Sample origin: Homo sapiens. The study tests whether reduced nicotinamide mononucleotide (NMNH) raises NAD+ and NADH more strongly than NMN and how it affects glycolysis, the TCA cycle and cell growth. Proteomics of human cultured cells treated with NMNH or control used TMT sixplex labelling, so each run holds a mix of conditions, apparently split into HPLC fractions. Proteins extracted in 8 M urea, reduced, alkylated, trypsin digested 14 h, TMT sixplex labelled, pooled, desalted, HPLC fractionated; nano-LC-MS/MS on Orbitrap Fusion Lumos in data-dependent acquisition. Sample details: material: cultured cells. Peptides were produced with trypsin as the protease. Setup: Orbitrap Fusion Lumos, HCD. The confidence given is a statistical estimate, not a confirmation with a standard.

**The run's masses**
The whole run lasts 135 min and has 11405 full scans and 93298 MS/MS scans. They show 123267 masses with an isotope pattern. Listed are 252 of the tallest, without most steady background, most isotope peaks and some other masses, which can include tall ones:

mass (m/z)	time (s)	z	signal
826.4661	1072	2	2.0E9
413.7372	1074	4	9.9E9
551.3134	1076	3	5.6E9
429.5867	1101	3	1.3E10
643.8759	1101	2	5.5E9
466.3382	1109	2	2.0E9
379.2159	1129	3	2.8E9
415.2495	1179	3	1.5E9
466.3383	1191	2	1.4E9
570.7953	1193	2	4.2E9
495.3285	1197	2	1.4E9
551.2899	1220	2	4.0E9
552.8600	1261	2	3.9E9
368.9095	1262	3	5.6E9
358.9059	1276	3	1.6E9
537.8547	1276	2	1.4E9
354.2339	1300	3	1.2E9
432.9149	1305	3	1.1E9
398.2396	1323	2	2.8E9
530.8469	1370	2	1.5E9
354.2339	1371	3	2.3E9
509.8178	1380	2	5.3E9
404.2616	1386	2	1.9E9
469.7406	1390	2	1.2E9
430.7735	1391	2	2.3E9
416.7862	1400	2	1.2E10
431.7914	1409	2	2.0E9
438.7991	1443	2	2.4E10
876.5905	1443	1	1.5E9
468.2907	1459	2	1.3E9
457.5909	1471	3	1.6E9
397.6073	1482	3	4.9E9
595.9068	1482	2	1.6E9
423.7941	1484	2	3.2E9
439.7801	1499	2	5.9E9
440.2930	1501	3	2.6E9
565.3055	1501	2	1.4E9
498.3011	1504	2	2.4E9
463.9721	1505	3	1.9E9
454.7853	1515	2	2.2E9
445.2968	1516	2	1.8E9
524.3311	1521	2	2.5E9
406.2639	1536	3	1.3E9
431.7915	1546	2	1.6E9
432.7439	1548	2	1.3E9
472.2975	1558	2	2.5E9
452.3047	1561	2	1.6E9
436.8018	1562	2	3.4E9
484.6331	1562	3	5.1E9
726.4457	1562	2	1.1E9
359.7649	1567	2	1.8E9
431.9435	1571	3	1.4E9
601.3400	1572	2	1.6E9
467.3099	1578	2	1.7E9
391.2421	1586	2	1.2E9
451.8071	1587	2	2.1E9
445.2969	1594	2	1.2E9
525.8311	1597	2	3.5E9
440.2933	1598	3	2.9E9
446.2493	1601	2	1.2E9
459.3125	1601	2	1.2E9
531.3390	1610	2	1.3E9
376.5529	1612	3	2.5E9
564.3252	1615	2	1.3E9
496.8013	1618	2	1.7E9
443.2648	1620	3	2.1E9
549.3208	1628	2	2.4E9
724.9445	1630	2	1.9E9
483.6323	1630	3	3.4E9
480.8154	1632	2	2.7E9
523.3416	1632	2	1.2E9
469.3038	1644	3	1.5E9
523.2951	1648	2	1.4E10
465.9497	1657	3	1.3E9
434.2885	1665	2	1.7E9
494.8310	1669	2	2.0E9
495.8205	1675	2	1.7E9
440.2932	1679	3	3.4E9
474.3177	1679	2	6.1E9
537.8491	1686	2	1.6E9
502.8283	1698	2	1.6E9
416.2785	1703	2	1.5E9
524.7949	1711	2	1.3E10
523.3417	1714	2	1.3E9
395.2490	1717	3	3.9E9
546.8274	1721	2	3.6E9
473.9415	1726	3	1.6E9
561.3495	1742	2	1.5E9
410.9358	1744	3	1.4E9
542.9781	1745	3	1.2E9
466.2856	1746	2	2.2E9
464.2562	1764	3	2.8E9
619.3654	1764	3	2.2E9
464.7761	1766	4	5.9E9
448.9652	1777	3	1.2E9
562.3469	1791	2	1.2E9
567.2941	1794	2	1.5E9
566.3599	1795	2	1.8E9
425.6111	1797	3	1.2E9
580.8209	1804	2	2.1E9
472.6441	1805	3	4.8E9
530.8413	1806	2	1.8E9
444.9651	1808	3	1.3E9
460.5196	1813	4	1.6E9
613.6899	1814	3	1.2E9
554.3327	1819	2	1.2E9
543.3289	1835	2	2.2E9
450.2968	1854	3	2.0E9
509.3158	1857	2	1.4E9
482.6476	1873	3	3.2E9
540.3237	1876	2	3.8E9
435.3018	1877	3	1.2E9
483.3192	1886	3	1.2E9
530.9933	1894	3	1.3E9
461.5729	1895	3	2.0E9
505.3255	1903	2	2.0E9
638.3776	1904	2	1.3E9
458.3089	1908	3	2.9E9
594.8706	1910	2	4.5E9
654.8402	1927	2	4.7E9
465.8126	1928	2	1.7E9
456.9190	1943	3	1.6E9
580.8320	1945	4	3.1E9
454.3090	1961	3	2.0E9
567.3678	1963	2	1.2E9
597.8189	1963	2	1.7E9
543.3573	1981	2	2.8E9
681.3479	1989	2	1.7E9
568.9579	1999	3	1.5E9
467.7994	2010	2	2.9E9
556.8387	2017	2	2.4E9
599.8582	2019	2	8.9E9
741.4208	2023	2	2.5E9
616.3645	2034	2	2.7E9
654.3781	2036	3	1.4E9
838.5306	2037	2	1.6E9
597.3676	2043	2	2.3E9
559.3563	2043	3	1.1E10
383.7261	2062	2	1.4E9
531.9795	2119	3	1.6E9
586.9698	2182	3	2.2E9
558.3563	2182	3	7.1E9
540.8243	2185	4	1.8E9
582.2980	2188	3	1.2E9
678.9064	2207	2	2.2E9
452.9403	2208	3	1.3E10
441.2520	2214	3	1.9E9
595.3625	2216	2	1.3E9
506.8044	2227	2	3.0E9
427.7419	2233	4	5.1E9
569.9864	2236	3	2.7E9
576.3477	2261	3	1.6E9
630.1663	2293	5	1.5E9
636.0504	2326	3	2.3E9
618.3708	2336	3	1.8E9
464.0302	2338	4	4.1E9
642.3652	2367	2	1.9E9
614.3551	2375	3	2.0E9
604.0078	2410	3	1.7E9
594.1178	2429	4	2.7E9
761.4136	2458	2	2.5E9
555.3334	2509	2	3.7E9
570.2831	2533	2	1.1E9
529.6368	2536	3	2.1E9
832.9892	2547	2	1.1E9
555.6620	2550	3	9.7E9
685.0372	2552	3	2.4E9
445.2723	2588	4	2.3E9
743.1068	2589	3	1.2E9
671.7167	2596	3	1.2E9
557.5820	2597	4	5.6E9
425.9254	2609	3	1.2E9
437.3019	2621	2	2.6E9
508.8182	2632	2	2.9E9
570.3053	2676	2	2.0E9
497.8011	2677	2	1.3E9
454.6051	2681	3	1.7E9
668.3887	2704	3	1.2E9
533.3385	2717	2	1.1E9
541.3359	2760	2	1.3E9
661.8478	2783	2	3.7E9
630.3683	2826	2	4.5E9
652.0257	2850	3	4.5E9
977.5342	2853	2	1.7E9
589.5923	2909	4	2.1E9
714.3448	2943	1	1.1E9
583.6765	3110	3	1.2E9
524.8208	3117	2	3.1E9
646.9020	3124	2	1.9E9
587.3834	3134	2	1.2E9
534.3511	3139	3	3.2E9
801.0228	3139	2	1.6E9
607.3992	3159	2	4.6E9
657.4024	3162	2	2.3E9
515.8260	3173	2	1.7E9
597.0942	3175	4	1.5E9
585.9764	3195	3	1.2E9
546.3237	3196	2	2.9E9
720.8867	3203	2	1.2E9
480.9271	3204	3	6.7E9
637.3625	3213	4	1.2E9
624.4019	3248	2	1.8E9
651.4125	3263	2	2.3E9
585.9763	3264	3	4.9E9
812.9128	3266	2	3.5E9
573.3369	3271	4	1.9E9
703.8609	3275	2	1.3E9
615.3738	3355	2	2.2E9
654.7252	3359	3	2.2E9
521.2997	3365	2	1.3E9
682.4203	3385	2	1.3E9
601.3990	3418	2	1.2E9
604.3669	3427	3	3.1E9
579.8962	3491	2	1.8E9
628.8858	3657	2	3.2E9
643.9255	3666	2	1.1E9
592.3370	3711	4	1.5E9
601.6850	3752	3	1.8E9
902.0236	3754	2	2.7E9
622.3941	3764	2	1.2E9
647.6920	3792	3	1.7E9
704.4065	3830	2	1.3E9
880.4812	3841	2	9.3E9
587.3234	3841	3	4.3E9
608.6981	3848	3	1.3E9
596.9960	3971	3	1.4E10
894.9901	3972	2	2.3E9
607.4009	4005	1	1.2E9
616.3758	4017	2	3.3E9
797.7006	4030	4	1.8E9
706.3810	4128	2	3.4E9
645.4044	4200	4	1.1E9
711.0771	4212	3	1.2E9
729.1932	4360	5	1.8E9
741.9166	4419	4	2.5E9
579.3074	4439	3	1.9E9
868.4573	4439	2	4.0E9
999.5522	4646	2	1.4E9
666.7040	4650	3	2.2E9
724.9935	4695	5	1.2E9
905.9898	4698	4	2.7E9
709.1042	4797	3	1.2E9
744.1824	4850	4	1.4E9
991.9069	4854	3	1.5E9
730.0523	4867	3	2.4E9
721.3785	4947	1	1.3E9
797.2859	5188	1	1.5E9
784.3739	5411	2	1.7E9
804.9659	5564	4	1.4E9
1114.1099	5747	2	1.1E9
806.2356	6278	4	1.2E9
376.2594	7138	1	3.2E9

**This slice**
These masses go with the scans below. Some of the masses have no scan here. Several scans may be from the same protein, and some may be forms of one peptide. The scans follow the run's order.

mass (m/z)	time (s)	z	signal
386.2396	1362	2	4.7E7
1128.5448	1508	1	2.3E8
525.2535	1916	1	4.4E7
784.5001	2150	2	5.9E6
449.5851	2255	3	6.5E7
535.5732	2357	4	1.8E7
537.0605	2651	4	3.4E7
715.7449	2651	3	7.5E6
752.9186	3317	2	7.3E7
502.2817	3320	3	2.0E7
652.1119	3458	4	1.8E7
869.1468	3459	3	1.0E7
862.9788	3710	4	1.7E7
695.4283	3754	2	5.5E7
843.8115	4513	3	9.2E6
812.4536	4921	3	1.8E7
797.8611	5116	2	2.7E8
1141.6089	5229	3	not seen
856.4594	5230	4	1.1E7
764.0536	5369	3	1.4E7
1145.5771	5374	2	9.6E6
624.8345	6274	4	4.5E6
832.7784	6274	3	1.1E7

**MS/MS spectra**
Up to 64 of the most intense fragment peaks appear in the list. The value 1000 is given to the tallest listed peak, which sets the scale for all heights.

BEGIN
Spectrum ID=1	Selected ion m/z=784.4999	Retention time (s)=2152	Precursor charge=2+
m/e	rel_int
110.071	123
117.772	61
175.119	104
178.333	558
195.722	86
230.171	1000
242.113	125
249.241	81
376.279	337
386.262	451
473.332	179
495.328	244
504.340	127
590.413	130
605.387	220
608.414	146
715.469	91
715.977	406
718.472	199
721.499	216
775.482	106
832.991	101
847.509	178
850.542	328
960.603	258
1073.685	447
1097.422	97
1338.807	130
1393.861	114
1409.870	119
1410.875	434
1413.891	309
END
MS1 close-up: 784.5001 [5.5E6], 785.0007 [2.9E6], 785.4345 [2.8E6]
ID: HK(tmt)LLELTQK(tmt), probability 0.99
Protein: Transport and Golgi organization protein 1 homolog (MIA3, Q5JRA6)
Matched peaks:
- immonium H, 110.071
- cleaved tag, 230.171
- y(1), 376.279
- b(2), 495.328
- y(2), 504.340
- y(3), 605.387
- b(3), 608.414
- y(8)^2+, 715.977
- y(4), 718.472
- b(4), 721.499
- y(5), 847.509
- b(5), 850.542
- y(6), 960.603
- y(7), 1073.685

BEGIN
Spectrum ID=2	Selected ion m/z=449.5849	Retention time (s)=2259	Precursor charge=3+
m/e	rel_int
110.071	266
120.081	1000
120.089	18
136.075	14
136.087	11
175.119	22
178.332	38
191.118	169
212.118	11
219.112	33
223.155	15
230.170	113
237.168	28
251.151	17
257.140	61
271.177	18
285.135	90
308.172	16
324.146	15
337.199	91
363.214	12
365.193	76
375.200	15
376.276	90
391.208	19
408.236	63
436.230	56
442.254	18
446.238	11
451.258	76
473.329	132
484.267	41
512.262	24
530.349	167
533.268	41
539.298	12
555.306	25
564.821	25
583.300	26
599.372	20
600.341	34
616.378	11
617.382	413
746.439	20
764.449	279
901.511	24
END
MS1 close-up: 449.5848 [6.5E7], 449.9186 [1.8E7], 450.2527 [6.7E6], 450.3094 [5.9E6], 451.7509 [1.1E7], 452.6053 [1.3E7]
ID: FAGGLHFSGPK(tmt), probability 0.99
Protein: Neuroblast differentiation-associated protein AHNAK (AHNAK, Q09666)
Matched peaks:
- immonium H, 110.071
- immonium F, 120.081
- a(2), 191.118
- b(2), 219.112
- int. LH-CO, 223.155
- cleaved tag, 230.170
- y(2)^2+, 237.168
- int. LH, 251.151
- int. HF-CO, 257.140
- int. HF, 285.135
- int. GLH, 308.172
- int. GGLH, 365.193
- y(1), 376.276
- y(6)-H2O^2+, 442.254
- b(5), 446.238
- y(6)^2+, 451.258
- y(2), 473.329
- y(3), 530.349
- a(6), 555.306
- y(9)^2+, 564.821
- b(6), 583.300
- y(4)-H2O, 599.372
- y(10)^2+, 600.341
- y(4), 617.382
- y(5)-H2O, 746.439
- y(5), 764.449
- y(6), 901.511

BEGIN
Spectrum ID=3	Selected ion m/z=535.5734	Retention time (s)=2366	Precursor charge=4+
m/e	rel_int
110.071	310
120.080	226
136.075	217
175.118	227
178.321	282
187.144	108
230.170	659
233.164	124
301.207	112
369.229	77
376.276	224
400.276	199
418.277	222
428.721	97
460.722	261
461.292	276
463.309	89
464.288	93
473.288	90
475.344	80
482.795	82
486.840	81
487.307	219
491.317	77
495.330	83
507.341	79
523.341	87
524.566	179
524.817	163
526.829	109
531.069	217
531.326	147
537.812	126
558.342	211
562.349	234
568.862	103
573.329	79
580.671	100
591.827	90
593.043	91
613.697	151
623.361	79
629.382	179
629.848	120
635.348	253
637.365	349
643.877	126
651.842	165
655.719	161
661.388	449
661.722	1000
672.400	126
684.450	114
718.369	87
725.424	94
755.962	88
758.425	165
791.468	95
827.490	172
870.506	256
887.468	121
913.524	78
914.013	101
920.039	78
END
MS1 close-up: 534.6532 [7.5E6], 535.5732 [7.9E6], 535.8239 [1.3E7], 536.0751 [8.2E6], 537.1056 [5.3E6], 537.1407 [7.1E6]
ID: (tmt)-AVSAAEEVK(tmt)TYK(tmt)R, probability 0.99
Protein: Transport and Golgi organization protein 1 homolog (MIA3, Q5JRA6)
Matched peaks:
- immonium Y, 136.075
- y(1), 175.118
- cleaved tag, 230.170
- b(1), 301.207
- b(2), 400.276
- y(6)^3+, 418.277
- y(7)^3+, 461.292
- b(3), 487.307
- prec-H2O^4+, 531.069
- b(4), 558.342
- y(5)-NH3^2+, 568.862
- y(11)^3+, 580.671
- y(12)^3+, 613.697
- b(5), 629.382
- b(12)^3+, 655.719
- b(9)^2+, 672.400
- b(6), 758.425
- y(9)^2+, 791.468
- y(11)^2+, 870.506
- b(7), 887.468
- y(12)^2+, 920.039

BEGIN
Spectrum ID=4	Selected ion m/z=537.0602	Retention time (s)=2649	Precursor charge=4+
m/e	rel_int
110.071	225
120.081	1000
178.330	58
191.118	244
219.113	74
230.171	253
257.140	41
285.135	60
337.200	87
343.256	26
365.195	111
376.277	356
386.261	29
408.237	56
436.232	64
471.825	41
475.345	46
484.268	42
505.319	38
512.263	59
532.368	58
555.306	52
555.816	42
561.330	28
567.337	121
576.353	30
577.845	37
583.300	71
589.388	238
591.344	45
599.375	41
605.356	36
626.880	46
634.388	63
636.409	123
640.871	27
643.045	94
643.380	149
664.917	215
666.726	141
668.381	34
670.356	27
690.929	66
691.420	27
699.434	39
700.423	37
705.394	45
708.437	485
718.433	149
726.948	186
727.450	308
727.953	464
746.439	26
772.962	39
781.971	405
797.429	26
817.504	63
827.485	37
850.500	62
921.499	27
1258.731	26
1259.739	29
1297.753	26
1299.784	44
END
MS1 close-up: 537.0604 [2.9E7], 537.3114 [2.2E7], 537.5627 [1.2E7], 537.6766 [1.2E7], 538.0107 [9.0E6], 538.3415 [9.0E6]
Compared with scan 2, this peptide measures about 798.48 Da heavier. The peaks in common include scan 2's b(2), b(6) and y(1). Shifted by that mass, divided by the ion's charge: scan 2's y(2)^2+ to 636.409 (y(8)^2+ here), y(6)^2+ to 850.500 (y(12)^2+ here).
ID: FAGGLHFSGPK(tmt)VEGGVK(tmt), probability 0.99
Protein: Neuroblast differentiation-associated protein AHNAK (AHNAK, Q09666)
Matched peaks:
- immonium H, 110.071
- immonium F, 120.081
- a(2), 191.118
- b(2), 219.113
- cleaved tag, 230.171
- int. HF-CO, 257.140
- int. HF, 285.135
- int. GGLH, 365.195
- y(1), 376.277
- y(2), 475.345
- y(3), 532.368
- a(6), 555.306
- y(12)^3+, 567.337
- b(6), 583.300
- y(4), 589.388
- int. SGPK(tmt), 599.375
- y(8)^2+, 636.409
- y(15)^3+, 643.045
- y(15)^3+ M+1, 643.380
- y(9)^2+, 664.917
- y(16)^3+, 666.726
- y(10)-H2O^2+, 699.434
- y(5)-H2O, 700.423
- b(12)-H2O^2+, 705.394
- y(10)^2+, 708.437
- y(5), 718.433
- y(11)-H2O^2+, 772.962
- y(11)^2+, 781.971
- y(6), 817.504
- y(12)^2+, 850.500

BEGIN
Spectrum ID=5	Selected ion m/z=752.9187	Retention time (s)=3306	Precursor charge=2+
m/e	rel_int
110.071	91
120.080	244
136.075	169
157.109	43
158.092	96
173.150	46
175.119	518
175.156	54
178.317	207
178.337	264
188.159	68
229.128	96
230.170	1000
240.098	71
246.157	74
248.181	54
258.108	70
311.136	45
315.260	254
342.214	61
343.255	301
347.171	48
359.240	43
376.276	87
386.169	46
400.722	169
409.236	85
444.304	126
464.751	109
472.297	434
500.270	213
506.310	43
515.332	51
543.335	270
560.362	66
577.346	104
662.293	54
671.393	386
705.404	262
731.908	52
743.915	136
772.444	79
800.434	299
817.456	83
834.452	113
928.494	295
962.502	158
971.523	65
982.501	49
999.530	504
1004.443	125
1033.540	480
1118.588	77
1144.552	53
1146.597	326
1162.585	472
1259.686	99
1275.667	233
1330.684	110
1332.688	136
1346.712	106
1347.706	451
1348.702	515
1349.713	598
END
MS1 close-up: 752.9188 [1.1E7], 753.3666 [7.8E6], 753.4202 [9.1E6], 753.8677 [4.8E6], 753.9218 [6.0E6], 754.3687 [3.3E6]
ID: (tmt)-LEAQEQAFLAR, probability 0.99
Protein: G patch domain-containing protein 4 (GPATCH4, Q5T3I0)
Matched peaks:
- immonium F, 120.080
- y(1)-H2O, 157.109
- y(1)-NH3, 158.092
- y(1), 175.119
- y(2)-NH3, 229.128
- cleaved tag, 230.170
- int. QE-H2O, 240.098
- y(2), 246.157
- int. QE, 258.108
- a(1), 315.260
- y(3)-NH3, 342.214
- b(1), 343.255
- int. QAF, 347.171
- y(3), 359.240
- int. QEQ, 386.169
- a(2), 444.304
- b(2), 472.297
- y(4), 506.310
- b(3), 543.335
- y(5), 577.346
- b(4), 671.393
- y(6), 705.404
- prec-H2O^2+, 743.915
- a(5), 772.444
- b(5), 800.434
- y(7), 834.452
- b(6), 928.494
- y(8), 962.502
- b(7)-NH3, 982.501
- b(7), 999.530
- y(9), 1033.540
- b(8), 1146.597
- y(10), 1162.585
- b(9), 1259.686

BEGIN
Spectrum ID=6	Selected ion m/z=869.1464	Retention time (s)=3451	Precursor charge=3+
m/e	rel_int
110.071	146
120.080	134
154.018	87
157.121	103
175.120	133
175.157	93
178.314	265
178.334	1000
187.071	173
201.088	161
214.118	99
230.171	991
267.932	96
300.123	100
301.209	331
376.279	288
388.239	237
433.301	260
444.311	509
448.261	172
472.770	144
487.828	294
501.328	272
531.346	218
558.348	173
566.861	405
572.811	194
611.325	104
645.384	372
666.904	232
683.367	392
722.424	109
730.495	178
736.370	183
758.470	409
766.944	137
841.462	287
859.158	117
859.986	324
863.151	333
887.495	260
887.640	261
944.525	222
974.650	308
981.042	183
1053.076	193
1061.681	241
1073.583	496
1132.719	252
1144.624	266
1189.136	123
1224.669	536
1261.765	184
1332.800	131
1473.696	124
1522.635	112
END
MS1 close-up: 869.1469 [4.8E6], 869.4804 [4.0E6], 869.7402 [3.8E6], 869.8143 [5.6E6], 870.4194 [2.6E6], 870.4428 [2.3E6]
ID: (tmt)-ASLGSLEGEAEAEASSPK(tmt)GK(tmt), probability 0.99
Protein: Neuroblast differentiation-associated protein AHNAK (AHNAK, Q09666)
Matched peaks:
- int. EG, 187.071
- int. EA, 201.088
- cleaved tag, 230.171
- b(1), 301.209
- y(1), 376.279
- b(2), 388.239
- y(2), 433.301
- y(4)^2+, 444.311
- y(5)^2+, 487.828
- b(3), 501.328
- y(6)^2+, 531.346
- b(4), 558.348
- y(7)^2+, 566.861
- b(5), 645.384
- y(9)^2+, 666.904
- y(10)-H2O^2+, 722.424
- b(6), 758.470
- y(11)^2+, 766.944
- y(13)^2+, 859.986
- prec-H2O^3+, 863.151
- b(8), 944.525
- y(5), 974.650
- y(15)^2+, 981.042
- y(17)^2+, 1053.076
- y(6), 1061.681
- b(9), 1073.583
- y(7), 1132.719
- b(10), 1144.624
- y(8), 1261.765
- y(9), 1332.800

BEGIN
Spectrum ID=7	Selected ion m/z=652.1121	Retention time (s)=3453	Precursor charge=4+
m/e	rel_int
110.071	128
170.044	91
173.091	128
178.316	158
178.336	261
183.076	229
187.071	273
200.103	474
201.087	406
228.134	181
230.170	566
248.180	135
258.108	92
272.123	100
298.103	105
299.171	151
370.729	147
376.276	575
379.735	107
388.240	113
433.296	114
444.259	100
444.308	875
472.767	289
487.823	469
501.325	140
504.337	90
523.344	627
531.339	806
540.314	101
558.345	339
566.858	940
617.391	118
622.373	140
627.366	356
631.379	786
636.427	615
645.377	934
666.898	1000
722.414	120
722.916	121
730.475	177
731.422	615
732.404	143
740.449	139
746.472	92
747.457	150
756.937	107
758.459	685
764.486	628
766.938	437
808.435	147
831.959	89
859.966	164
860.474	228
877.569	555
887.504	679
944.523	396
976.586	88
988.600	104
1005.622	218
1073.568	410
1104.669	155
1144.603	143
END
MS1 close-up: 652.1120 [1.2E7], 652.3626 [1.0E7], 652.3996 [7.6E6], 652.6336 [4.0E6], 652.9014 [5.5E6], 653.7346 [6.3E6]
Same neutral mass as scan 6, in a different charge state and at about the same time. Recurring here: scan 6's y(2), y(4)^2+, y(5)^2+, y(6)^2+, y(7)^2+, y(9)^2+, y(11)^2+ and y(13)^2+.
ID: (tmt)-ASLGSLEGEAEAEASSPK(tmt)GK(tmt), probability 0.99
Protein: Neuroblast differentiation-associated protein AHNAK (AHNAK, Q09666)
Matched peaks:
- int. EA-CO, 173.091
- int. EA-H2O, 183.076
- int. EG, 187.071
- int. EA, 201.087
- cleaved tag, 230.170
- int. GEA, 258.108
- int. AEA, 272.123
- y(1), 376.276
- b(2), 388.240
- y(2), 433.296
- y(4)^2+, 444.308
- y(5)^2+, 487.823
- b(3), 501.325
- y(6)^2+, 531.339
- b(4), 558.345
- y(7)^2+, 566.858
- y(8)-H2O^2+, 622.373
- b(5)-H2O, 627.366
- y(8)^2+, 631.379
- b(5), 645.377
- y(9)^2+, 666.898
- y(10)-H2O^2+, 722.414
- y(10)-H2O^2+ M+1, 722.916
- y(10)^2+, 731.422
- b(6)-H2O, 740.449
- b(6), 758.459
- y(11)^2+, 766.938
- y(13)^2+, 859.966
- y(13)^2+ M+1, 860.474
- b(7), 887.504
- b(8), 944.523
- b(9), 1073.568
- b(10), 1144.603

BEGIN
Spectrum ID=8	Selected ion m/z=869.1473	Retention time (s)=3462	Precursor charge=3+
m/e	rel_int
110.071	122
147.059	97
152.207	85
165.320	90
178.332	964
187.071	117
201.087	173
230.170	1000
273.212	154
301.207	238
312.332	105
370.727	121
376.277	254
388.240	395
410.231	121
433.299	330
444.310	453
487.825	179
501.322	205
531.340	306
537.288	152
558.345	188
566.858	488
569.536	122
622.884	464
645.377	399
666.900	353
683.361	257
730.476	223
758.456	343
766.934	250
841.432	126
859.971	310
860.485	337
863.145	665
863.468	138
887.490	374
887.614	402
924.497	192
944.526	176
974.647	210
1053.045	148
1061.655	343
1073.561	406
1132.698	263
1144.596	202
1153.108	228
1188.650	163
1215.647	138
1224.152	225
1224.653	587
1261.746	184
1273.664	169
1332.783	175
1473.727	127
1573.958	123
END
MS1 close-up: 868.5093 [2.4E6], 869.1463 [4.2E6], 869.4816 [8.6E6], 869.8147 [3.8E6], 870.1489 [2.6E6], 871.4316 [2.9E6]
Same neutral mass as scan 7, at another charge and at about the same time. Recurring here: scan 7's y(2), y(4)^2+, y(5)^2+, y(6)^2+, y(7)^2+, y(9)^2+, y(11)^2+ and y(13)^2+.
ID: (tmt)-ASLGSLEGEAEAEASSPK(tmt)GK(tmt), probability 0.99
Protein: Neuroblast differentiation-associated protein AHNAK (AHNAK, Q09666)
Matched peaks:
- int. EG, 187.071
- int. EA, 201.087
- cleaved tag, 230.170
- a(1), 273.212
- b(1), 301.207
- y(1), 376.277
- b(2), 388.240
- y(2), 433.299
- y(4)^2+, 444.310
- y(5)^2+, 487.825
- b(3), 501.322
- y(6)^2+, 531.340
- b(4), 558.345
- y(7)^2+, 566.858
- b(5), 645.377
- y(9)^2+, 666.900
- b(6), 758.456
- y(11)^2+, 766.934
- y(13)^2+, 859.971
- prec-H2O^3+, 863.145
- prec-NH3^3+, 863.468
- b(7), 887.490
- y(4), 887.614
- y(14)^2+, 924.497
- b(8), 944.526
- y(5), 974.647
- y(17)^2+, 1053.045
- y(6), 1061.655
- b(9), 1073.561
- y(7), 1132.698
- b(10), 1144.596
- y(19)^2+, 1153.108
- y(8), 1261.746
- b(11), 1273.664
- y(9), 1332.783
- b(13), 1473.727

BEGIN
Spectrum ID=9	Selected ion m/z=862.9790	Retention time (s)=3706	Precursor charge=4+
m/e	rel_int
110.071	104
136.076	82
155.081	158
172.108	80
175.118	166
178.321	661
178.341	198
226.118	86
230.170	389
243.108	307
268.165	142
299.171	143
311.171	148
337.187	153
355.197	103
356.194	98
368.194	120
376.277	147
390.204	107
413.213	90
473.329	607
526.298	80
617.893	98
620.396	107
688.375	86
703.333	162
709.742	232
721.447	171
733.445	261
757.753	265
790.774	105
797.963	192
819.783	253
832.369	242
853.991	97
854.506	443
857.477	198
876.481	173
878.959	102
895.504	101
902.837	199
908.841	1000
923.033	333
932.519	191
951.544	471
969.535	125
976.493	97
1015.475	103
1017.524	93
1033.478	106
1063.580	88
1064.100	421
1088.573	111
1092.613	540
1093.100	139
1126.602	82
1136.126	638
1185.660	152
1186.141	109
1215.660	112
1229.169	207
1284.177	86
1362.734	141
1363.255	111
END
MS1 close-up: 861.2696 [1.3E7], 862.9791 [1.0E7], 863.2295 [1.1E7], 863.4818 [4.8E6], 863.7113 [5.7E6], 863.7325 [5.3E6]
ID: GGQIGLQAPGLSVSGPQGHLESGSGK(tmt)VTFPK(tmt), probability 0.99
Protein: Neuroblast differentiation-associated protein AHNAK (AHNAK, Q09666)
Matched peaks:
- immonium H, 110.071
- int. PG, 155.081
- int. PQ, 226.118
- cleaved tag, 230.170
- b(3), 243.108
- int. PGL, 268.165
- int. GQI, 299.171
- int. PGLS, 355.197
- b(4), 356.194
- y(1), 376.277
- b(5), 413.213
- y(2), 473.329
- b(6), 526.298
- y(7)^2+, 617.893
- y(3), 620.396
- y(16)^3+, 709.742
- y(4), 721.447
- y(10)^2+, 733.445
- y(18)^3+, 757.753
- y(19)^3+, 790.774
- y(11)^2+, 797.963
- y(20)^3+, 819.783
- y(12)^2+, 854.506
- y(21)^3+, 857.477
- y(22)^3+, 876.481
- y(23)^3+, 908.841
- y(13)^2+, 923.033
- y(24)^3+, 932.519
- y(14)^2+, 951.544
- y(16)^2+, 1064.100
- y(17)^2+, 1092.613
- y(18)^2+, 1136.126
- y(19)^2+, 1185.660
- y(20)^2+, 1229.169

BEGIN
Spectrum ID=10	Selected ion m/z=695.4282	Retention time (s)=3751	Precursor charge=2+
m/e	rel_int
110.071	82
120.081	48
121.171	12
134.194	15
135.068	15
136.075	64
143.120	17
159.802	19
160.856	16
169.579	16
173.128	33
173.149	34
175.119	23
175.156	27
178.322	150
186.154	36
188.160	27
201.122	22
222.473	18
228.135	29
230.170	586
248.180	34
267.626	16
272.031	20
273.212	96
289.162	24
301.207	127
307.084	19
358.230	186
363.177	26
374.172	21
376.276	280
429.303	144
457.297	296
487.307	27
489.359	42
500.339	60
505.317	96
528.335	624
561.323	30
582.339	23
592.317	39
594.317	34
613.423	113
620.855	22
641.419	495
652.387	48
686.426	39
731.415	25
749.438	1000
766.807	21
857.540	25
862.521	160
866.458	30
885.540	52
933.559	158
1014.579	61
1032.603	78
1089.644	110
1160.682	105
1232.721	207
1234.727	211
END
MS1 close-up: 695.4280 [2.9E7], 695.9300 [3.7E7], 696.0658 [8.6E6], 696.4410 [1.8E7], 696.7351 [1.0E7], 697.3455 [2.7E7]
ID: (tmt)-AGVALPFEK(tmt), probability 0.99
Protein: NEDD4-like E3 ubiquitin-protein ligase WWP2 (WWP2, O00308)
Matched peaks:
- immonium F, 120.081
- int. GVA, 228.135
- cleaved tag, 230.170
- a(1), 273.212
- b(1), 301.207
- b(2), 358.230
- int. PFE, 374.172
- y(1), 376.276
- a(3), 429.303
- b(3), 457.297
- y(2)-H2O, 487.307
- a(4), 500.339
- y(2), 505.317
- b(4), 528.335
- a(5), 613.423
- b(5), 641.419
- y(3), 652.387
- prec-H2O^2+, 686.426
- y(4), 749.438
- a(7), 857.540
- y(5), 862.521
- b(7), 885.540
- y(6), 933.559
- b(8), 1014.579
- y(8), 1089.644

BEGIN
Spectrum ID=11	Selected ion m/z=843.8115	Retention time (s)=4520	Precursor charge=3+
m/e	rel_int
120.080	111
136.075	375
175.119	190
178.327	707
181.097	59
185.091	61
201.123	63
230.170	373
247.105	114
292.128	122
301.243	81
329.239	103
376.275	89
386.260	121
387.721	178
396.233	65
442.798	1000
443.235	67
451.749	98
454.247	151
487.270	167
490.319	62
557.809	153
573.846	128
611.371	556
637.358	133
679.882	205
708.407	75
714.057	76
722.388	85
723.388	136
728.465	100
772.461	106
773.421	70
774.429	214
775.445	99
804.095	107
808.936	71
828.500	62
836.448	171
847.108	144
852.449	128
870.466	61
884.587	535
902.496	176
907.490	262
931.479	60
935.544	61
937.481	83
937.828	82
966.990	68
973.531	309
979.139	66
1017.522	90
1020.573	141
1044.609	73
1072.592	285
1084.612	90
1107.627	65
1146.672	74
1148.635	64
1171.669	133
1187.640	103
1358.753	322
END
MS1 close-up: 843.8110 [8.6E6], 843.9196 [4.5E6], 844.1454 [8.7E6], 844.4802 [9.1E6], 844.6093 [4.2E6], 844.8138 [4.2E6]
ID: (tmt)-VGPQYQAVVPDFDPAK(tmt)LAR, probability 0.99
Protein: REST corepressor 1 (RCOR1, Q9UKL0)
Matched peaks:
- immonium F, 120.080
- immonium Y, 136.075
- y(1), 175.119
- cleaved tag, 230.170
- int. QY, 292.128
- a(1), 301.243
- b(1), 329.239
- b(2), 386.260
- y(6)^2+, 442.798
- y(8)^2+, 573.846
- b(4), 611.371
- y(10)^2+, 679.882
- b(5), 774.429
- y(6), 884.587
- b(6), 902.496
- b(7), 973.531
- a(8), 1044.609
- b(8), 1072.592
- y(8), 1146.672
- b(9), 1171.669
- y(10), 1358.753

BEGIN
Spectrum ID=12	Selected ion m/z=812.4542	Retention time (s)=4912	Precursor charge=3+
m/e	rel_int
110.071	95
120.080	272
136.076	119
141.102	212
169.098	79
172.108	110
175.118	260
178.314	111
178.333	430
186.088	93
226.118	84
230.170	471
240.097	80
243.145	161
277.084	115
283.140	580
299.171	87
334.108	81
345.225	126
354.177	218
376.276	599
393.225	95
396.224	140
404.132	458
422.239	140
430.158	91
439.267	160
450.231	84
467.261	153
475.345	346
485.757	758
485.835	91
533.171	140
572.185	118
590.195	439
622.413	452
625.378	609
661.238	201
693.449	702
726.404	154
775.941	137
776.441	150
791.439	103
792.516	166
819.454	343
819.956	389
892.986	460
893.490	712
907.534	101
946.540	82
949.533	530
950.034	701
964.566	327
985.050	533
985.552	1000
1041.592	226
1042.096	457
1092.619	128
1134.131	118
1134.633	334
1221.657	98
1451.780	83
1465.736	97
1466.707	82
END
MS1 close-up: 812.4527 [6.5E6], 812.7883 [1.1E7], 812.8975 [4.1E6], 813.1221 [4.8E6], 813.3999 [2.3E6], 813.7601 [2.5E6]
ID: APGQLALFSVSDK(tmt)TGLVEFAR, probability 0.99
Protein: Bifunctional purine biosynthesis protein ATIC (ATIC, P31939)
Matched peaks:
- immonium F, 120.080
- a(2), 141.102
- b(2), 169.098
- y(1), 175.118
- b(3), 226.118
- cleaved tag, 230.170
- int. PGQ, 283.140
- int. GQL, 299.171
- b(4), 354.177
- y(3), 393.225
- y(7)^2+, 396.224
- a(5), 439.267
- b(5)-NH3, 450.231
- b(5), 467.261
- y(9)^2+, 625.378
- y(11)^2+, 726.404
- y(12)^2+, 775.941
- y(12)^2+ M+1, 776.441
- y(7), 791.439
- y(13)^2+, 819.454
- y(13)^2+ M+1, 819.956
- y(14)^2+, 892.986
- y(14)^2+ M+1, 893.490
- y(15)^2+, 949.533
- y(15)^2+ M+1, 950.034
- y(16)^2+, 985.050
- y(16)^2+ M+1, 985.552
- y(17)^2+, 1041.592
- y(17)^2+ M+1, 1042.096
- y(19)^2+, 1134.131

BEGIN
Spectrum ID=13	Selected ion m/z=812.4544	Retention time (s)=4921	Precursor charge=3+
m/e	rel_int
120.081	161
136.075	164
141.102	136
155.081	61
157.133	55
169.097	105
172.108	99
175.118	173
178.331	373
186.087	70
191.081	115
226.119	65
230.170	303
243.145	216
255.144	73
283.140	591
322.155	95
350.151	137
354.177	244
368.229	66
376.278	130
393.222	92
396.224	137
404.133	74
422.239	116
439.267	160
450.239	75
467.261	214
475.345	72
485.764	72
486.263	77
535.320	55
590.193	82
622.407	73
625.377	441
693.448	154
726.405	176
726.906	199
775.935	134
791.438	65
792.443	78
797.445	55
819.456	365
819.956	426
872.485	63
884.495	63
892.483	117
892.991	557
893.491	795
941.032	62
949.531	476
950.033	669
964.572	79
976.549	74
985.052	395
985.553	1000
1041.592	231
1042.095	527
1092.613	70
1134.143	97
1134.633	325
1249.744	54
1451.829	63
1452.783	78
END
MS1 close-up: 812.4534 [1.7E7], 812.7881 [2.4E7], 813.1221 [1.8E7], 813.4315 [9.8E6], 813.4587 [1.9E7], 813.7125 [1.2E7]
The same precursor as scan 12 and at about the same time. Recurring here: that scan's y(11)^2+, y(12)^2+, y(13)^2+, y(14)^2+, y(15)^2+, y(16)^2+, y(17)^2+ and y(19)^2+.
ID: APGQLALFSVSDK(tmt)TGLVEFAR, probability 0.99
Protein: Bifunctional purine biosynthesis protein ATIC (ATIC, P31939)
Matched peaks:
- immonium F, 120.081
- a(2), 141.102
- b(2), 169.097
- y(1), 175.118
- b(3), 226.119
- cleaved tag, 230.170
- int. PGQ, 283.140
- b(4), 354.177
- y(3), 393.222
- y(7)^2+, 396.224
- a(5), 439.267
- b(5)-NH3, 450.239
- b(5), 467.261
- y(9)^2+, 625.377
- y(11)^2+, 726.405
- y(11)^2+ M+1, 726.906
- y(12)^2+, 775.935
- y(7), 791.438
- y(13)^2+, 819.456
- y(13)^2+ M+1, 819.956
- y(8), 892.483
- y(14)^2+, 892.991
- y(14)^2+ M+1, 893.491
- y(15)^2+, 949.531
- y(15)^2+ M+1, 950.033
- y(16)^2+, 985.052
- y(17)^2+, 1041.592
- y(17)^2+ M+1, 1042.095
- y(19)^2+, 1134.143
- y(9), 1249.744

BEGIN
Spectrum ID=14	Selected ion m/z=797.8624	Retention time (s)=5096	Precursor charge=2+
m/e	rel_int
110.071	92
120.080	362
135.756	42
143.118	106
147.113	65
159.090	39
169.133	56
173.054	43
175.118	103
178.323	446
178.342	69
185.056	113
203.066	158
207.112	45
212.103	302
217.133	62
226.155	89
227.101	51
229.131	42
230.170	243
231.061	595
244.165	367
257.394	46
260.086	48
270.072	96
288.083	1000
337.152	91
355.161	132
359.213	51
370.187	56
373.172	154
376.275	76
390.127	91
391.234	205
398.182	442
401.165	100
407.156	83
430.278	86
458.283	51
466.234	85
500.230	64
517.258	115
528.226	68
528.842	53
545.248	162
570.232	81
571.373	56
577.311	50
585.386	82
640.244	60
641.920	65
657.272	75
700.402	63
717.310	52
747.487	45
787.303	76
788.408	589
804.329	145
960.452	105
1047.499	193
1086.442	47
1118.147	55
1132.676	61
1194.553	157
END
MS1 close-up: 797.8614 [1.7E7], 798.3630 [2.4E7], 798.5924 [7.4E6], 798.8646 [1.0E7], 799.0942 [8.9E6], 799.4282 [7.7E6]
ID: not identified

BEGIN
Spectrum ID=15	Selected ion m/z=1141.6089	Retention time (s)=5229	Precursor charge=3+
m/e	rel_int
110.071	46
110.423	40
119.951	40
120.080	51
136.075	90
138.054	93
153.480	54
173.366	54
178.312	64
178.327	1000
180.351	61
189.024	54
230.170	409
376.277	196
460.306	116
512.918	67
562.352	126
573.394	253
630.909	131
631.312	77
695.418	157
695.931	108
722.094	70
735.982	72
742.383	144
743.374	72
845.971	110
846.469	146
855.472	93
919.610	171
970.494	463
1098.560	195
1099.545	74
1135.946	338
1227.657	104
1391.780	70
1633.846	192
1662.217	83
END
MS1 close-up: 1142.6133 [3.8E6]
ID: RAEISNAIDQYVTGTIGEDEDLIK(tmt)WK(tmt), probability 0.99
Protein: Bifunctional purine biosynthesis protein ATIC (ATIC, P31939)
Matched peaks:
- immonium Y, 136.075
- cleaved tag, 230.170
- y(1), 376.277
- y(3)^2+, 460.306
- y(2), 562.352
- y(5)^2+, 573.394
- y(6)^2+, 630.909
- b(11)^2+, 631.312
- y(7)^2+, 695.418
- b(7), 742.383
- y(10)^2+, 845.971
- y(10)^2+ M+1, 846.469
- b(8), 855.472
- y(3), 919.610
- b(9), 970.494
- b(10), 1098.560
- prec-NH3^3+, 1135.946
- y(25)^2+, 1633.846

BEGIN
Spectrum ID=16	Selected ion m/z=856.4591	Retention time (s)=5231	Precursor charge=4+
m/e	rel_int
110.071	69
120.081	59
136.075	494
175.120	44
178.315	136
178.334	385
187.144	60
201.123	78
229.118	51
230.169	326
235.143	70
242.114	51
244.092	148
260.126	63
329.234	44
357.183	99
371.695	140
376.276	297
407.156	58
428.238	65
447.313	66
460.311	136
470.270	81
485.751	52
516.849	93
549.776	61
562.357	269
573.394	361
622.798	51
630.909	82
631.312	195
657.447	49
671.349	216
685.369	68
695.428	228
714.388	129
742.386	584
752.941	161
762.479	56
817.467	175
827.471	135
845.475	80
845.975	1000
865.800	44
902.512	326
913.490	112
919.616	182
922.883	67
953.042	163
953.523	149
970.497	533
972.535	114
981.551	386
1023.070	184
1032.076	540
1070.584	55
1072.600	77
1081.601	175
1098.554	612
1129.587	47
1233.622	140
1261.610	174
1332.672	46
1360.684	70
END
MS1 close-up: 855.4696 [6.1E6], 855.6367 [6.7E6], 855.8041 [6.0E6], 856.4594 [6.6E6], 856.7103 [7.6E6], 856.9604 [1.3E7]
The same neutral mass as scan 15, at another charge and at about the same time. Shared peaks include that scan's y(1), y(2), y(3), y(3)^2+, y(5)^2+, y(6)^2+, y(7)^2+ and y(10)^2+.
ID: RAEISNAIDQYVTGTIGEDEDLIK(tmt)WK(tmt), probability 0.99
Protein: Bifunctional purine biosynthesis protein ATIC (ATIC, P31939)
Matched peaks:
- immonium Y, 136.075
- int. IS, 201.123
- int. ID, 229.118
- cleaved tag, 230.169
- int. TGT-H2O, 242.114
- int. DQ, 244.092
- int. TGT, 260.126
- b(7)^2+, 371.695
- y(1), 376.276
- int. DQY, 407.156
- b(8)^2+, 428.238
- y(3)^2+, 460.311
- b(4), 470.270
- b(9)^2+, 485.751
- y(4)^2+, 516.849
- b(10)^2+, 549.776
- y(2), 562.357
- y(5)^2+, 573.394
- b(11)-NH3^2+, 622.798
- y(6)^2+, 630.909
- b(11)^2+, 631.312
- b(6), 671.349
- y(7)^2+, 695.428
- a(7), 714.388
- b(7), 742.386
- y(8)^2+, 752.941
- y(9)^2+, 817.467
- y(10)^2+, 845.975
- y(11)^2+, 902.512
- y(3), 919.616
- y(12)^2+, 953.042
- b(9), 970.497
- y(13)-H2O^2+, 972.535
- y(13)^2+, 981.551
- y(14)-H2O^2+, 1023.070
- y(14)^2+, 1032.076
- y(15)-H2O^2+, 1072.600
- y(15)^2+, 1081.601
- b(10), 1098.554
- a(11), 1233.622
- b(11), 1261.610
- b(12), 1360.684

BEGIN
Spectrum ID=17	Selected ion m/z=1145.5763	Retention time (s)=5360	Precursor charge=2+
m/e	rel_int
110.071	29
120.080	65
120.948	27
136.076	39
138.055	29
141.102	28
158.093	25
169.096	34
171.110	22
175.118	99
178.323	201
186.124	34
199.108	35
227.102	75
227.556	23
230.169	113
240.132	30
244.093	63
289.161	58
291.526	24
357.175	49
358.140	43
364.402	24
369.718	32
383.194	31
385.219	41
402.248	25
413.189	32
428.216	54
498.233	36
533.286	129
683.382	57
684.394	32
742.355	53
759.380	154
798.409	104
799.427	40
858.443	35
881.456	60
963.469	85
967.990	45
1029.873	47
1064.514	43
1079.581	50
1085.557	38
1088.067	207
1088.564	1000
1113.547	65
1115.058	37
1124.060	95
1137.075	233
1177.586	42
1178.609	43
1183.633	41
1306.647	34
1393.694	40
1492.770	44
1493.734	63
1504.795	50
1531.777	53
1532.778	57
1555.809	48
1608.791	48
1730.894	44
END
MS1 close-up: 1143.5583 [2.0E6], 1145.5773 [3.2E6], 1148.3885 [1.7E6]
ID: DAGLAVRDVSELTGFPEMLGGR, probability 0.99
Protein: Bifunctional purine biosynthesis protein ATIC (ATIC, P31939)
Matched peaks:
- immonium F, 120.080
- y(1)-NH3, 158.093
- y(1), 175.118
- b(3), 244.093
- y(3), 289.161
- b(4), 357.175
- int. PEM, 358.140
- y(4)-NH3, 385.219
- y(4), 402.248
- b(5), 428.216
- y(5), 533.286
- b(7), 683.382
- y(7)-NH3, 742.355
- y(7), 759.380
- b(8), 798.409
- y(9), 963.469
- y(10), 1064.514
- a(11), 1085.557
- y(21)^2+, 1088.067
- b(11), 1113.547
- prec-NH3^2+, 1137.075
- y(11), 1177.586
- y(12), 1306.647
- y(13), 1393.694
- y(14), 1492.770
- b(15), 1531.777
- b(15) M+1, 1532.778

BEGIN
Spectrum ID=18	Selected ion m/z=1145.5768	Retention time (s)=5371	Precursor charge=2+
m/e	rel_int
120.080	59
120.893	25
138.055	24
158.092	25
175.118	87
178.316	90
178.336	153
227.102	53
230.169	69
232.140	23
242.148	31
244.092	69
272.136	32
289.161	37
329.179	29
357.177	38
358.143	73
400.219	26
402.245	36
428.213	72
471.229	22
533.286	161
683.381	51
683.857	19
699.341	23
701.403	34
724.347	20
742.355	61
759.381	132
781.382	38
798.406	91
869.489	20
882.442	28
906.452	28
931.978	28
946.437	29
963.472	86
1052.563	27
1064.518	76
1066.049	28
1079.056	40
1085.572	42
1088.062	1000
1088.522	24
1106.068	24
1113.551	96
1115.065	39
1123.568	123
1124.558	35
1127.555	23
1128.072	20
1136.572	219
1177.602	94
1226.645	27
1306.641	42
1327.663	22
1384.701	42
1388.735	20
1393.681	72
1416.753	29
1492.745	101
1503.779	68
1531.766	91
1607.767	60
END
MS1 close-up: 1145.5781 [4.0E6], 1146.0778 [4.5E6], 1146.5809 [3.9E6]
Same precursor as scan 17 and at about the same time. Shared peaks include that scan's y(7), y(9), y(10), y(11), y(12), y(13), y(14) and y(21)^2+.
ID: DAGLAVRDVSELTGFPEMLGGR, probability 0.99
Protein: Bifunctional purine biosynthesis protein ATIC (ATIC, P31939)
Matched peaks:
- immonium F, 120.080
- y(1)-NH3, 158.092
- y(1), 175.118
- int. PE, 227.102
- y(2), 232.140
- int. AGL, 242.148
- b(3), 244.092
- y(3)-NH3, 272.136
- y(3), 289.161
- a(4), 329.179
- b(4), 357.177
- int. PEM, 358.143
- a(5), 400.219
- y(4), 402.245
- b(5), 428.213
- int. PEML, 471.229
- y(5), 533.286
- b(7), 683.381
- b(14)-H2O^2+, 683.857
- y(7)-NH3, 742.355
- y(7), 759.381
- b(8)-NH3, 781.382
- b(8), 798.406
- y(16)^2+, 882.442
- y(8), 906.452
- y(17)^2+, 931.978
- y(9)-NH3, 946.437
- y(9), 963.472
- y(10), 1064.518
- y(21)-H2O^2+, 1079.056
- y(21)^2+, 1088.062
- b(11), 1113.551
- prec-H2O^2+, 1136.572
- y(11), 1177.602
- b(12), 1226.645
- y(12), 1306.641
- b(14), 1384.701
- y(13), 1393.681
- y(14), 1492.745
- a(15), 1503.779
- b(15), 1531.766
- y(15), 1607.767

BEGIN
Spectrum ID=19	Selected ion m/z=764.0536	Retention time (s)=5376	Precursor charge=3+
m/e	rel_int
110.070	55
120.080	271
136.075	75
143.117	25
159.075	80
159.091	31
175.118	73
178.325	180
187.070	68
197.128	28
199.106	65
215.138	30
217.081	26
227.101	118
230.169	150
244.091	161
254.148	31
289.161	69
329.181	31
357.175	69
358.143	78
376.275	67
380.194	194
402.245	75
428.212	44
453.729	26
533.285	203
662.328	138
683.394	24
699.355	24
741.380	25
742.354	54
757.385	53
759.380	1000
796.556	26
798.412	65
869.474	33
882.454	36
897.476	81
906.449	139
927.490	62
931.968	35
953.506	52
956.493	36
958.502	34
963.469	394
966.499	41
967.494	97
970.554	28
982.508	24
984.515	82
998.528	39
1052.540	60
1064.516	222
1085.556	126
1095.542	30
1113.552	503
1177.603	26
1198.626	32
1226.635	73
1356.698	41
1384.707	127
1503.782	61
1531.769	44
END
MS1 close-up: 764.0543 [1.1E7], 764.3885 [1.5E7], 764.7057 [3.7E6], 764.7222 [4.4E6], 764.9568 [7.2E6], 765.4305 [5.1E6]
Same neutral mass as scan 18, in a different charge state and at about the same time. Shared peaks include scan 18's y(4), y(5), y(7), y(8), y(9), y(10), y(11) and y(17)^2+.
ID: DAGLAVRDVSELTGFPEMLGGR, probability 0.99
Protein: Bifunctional purine biosynthesis protein ATIC (ATIC, P31939)
Matched peaks:
- immonium F, 120.080
- a(2), 159.075
- y(1), 175.118
- b(2), 187.070
- int. LT-H2O, 197.128
- int. PE-CO, 199.106
- int. LT, 215.138
- int. SE, 217.081
- int. PE, 227.101
- b(3), 244.091
- y(3), 289.161
- a(4), 329.181
- b(4), 357.175
- int. PEM, 358.143
- y(7)^2+, 380.194
- y(4), 402.245
- b(5), 428.212
- y(8)^2+, 453.729
- y(5), 533.285
- y(6), 662.328
- y(7)-NH3, 742.354
- b(15)-H2O^2+, 757.385
- y(7), 759.380
- b(8), 798.412
- b(9), 897.476
- y(8), 906.449
- y(17)^2+, 931.968
- y(9), 963.469
- b(10)-H2O, 966.499
- y(18)^2+, 967.494
- b(10), 984.515
- y(20)^2+, 1052.540
- y(10), 1064.516
- a(11), 1085.556
- b(11)-H2O, 1095.542
- b(11), 1113.552
- y(11), 1177.603
- b(12), 1226.635
- b(14), 1384.707
- a(15), 1503.782
- b(15), 1531.769

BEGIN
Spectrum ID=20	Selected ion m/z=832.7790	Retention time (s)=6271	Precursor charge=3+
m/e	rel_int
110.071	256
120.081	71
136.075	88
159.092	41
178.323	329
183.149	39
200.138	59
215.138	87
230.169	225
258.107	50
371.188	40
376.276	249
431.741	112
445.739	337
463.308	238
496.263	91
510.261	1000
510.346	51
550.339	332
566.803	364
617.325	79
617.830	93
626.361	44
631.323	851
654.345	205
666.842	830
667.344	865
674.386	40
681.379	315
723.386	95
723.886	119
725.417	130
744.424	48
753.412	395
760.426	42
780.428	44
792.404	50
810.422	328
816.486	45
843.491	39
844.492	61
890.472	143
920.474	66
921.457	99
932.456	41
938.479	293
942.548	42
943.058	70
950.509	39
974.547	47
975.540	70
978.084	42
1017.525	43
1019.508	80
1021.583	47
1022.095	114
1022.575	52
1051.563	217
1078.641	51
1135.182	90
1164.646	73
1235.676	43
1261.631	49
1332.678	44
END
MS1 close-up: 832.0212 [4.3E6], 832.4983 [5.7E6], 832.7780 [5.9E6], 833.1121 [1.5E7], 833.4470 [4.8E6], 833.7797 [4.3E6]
ID: (tmt)-YFNVHELEALLQEMSSK(tmt), probability 0.99
Protein: Transport and Golgi organization protein 1 homolog (MIA3, Q5JRA6)
Matched peaks:
- immonium H, 110.071
- immonium F, 120.081
- immonium Y, 136.075
- cleaved tag, 230.169
- int. QE, 258.107
- y(1), 376.276
- b(5)^2+, 445.739
- y(2), 463.308
- b(6)^2+, 510.261
- y(3), 550.339
- b(7)^2+, 566.803
- b(8)^2+, 631.323
- b(3), 654.345
- b(9)^2+, 666.842
- b(9)^2+ M+1, 667.344
- y(4), 681.379
- b(10)^2+, 723.386
- b(10)^2+ M+1, 723.886
- a(4), 725.417
- b(4), 753.412
- y(5), 810.422
- b(5), 890.472
- y(6)-H2O, 920.474
- y(6)-NH3, 921.457
- y(6), 938.479
- b(6), 1019.508
- y(7), 1051.563
- y(8), 1164.646
- y(9), 1235.676
- b(8), 1261.631
- b(9), 1332.678

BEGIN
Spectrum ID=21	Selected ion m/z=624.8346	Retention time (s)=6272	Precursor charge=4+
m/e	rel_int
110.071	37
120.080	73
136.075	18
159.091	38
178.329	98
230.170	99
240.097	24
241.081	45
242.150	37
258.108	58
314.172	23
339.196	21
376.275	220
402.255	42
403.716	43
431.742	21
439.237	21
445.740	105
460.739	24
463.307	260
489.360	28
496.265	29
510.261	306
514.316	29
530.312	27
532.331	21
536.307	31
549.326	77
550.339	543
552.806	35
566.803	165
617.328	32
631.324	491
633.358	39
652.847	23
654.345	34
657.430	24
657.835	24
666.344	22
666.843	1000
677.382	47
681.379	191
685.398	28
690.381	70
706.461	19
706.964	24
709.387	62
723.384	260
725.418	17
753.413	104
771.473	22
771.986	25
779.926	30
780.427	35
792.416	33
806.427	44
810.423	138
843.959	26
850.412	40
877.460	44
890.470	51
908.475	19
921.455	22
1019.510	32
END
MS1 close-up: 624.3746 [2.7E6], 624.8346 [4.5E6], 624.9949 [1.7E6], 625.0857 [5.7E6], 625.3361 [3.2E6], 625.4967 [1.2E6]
The same neutral mass as scan 20, at another charge and at about the same time. The peaks in common include scan 20's b(8)^2+, b(9)^2+, b(10)^2+, y(1), y(2), y(3), y(4) and y(5).
ID: (tmt)-YFNVHELEALLQEMSSK(tmt), probability 0.99
Protein: Transport and Golgi organization protein 1 homolog (MIA3, Q5JRA6)
Matched peaks:
- immonium H, 110.071
- immonium F, 120.080
- immonium Y, 136.075
- cleaved tag, 230.170
- int. QE-H2O, 240.097
- int. LQ, 242.150
- int. QE, 258.108
- int. LEA, 314.172
- y(1), 376.275
- b(5)^2+, 445.740
- y(6)-H2O^2+, 460.739
- y(2), 463.307
- b(6)^2+, 510.261
- y(3)-H2O, 532.331
- y(3), 550.339
- b(7)^2+, 566.803
- b(8)^2+, 631.324
- b(3), 654.345
- b(9)-H2O^2+, 657.835
- b(9)^2+, 666.843
- y(4), 681.379
- b(10)^2+, 723.384
- a(4), 725.418
- b(4), 753.413
- b(11)^2+, 779.926
- b(11)^2+ M+1, 780.427
- y(5)-H2O, 792.416
- y(5), 810.423
- b(12)^2+, 843.959
- b(5), 890.470
- b(13)^2+, 908.475
- y(6)-NH3, 921.455
- b(6), 1019.510

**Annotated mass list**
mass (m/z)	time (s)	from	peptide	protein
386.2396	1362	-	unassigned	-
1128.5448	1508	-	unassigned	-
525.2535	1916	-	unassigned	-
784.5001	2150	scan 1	HK(tmt)LLELTQK(tmt)	MIA3
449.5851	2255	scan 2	FAGGLHFSGPK(tmt)	AHNAK
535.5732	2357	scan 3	(tmt)-AVSAAEEVK(tmt)TYK(tmt)R	MIA3
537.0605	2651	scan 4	FAGGLHFSGPK(tmt)VEGGVK(tmt)	AHNAK
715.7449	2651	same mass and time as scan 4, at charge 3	FAGGLHFSGPK(tmt)VEGGVK(tmt)	AHNAK
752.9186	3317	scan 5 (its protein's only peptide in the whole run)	(tmt)-LEAQEQAFLAR	GPATCH4 (rests on one peptide)
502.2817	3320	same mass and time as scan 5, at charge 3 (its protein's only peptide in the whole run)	(tmt)-LEAQEQAFLAR	GPATCH4 (rests on one peptide)
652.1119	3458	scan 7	(tmt)-ASLGSLEGEAEAEASSPK(tmt)GK(tmt)	AHNAK
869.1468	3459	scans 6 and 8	(tmt)-ASLGSLEGEAEAEASSPK(tmt)GK(tmt)	AHNAK
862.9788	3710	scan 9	GGQIGLQAPGLSVSGPQGHLESGSGK(tmt)VTFPK(tmt)	AHNAK
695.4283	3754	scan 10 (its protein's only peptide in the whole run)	(tmt)-AGVALPFEK(tmt)	WWP2 (rests on one peptide)
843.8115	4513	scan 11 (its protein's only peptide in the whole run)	(tmt)-VGPQYQAVVPDFDPAK(tmt)LAR	RCOR1 (rests on one peptide)
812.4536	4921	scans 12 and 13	APGQLALFSVSDK(tmt)TGLVEFAR	ATIC
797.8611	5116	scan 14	unassigned	-
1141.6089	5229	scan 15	RAEISNAIDQYVTGTIGEDEDLIK(tmt)WK(tmt)	ATIC
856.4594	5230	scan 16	RAEISNAIDQYVTGTIGEDEDLIK(tmt)WK(tmt)	ATIC
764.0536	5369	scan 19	DAGLAVRDVSELTGFPEMLGGR	ATIC
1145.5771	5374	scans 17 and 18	DAGLAVRDVSELTGFPEMLGGR	ATIC
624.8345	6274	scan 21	(tmt)-YFNVHELEALLQEMSSK(tmt)	MIA3
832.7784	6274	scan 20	(tmt)-YFNVHELEALLQEMSSK(tmt)	MIA3

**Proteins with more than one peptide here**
- Scans 1, 3, 20 and 21: 3 peptides of Transport and Golgi organization protein 1 homolog (MIA3, Q5JRA6). These scans cover residues 942-958, 1559-1571 and 1624-1632 of its 1907 residues.
- Scans 2, 4, 6, 7, 8 and 9: 4 peptides of Neuroblast differentiation-associated protein AHNAK (AHNAK, Q09666). These scans cover residues 5613-5660 and 5748-5767 of its 5890 residues.
- Scans 12, 13, 15, 16, 17, 18 and 19: 3 peptides of Bifunctional purine biosynthesis protein ATIC (ATIC, P31939). These scans cover residues 2-22, 43-64 and 484-509 of its 592 residues.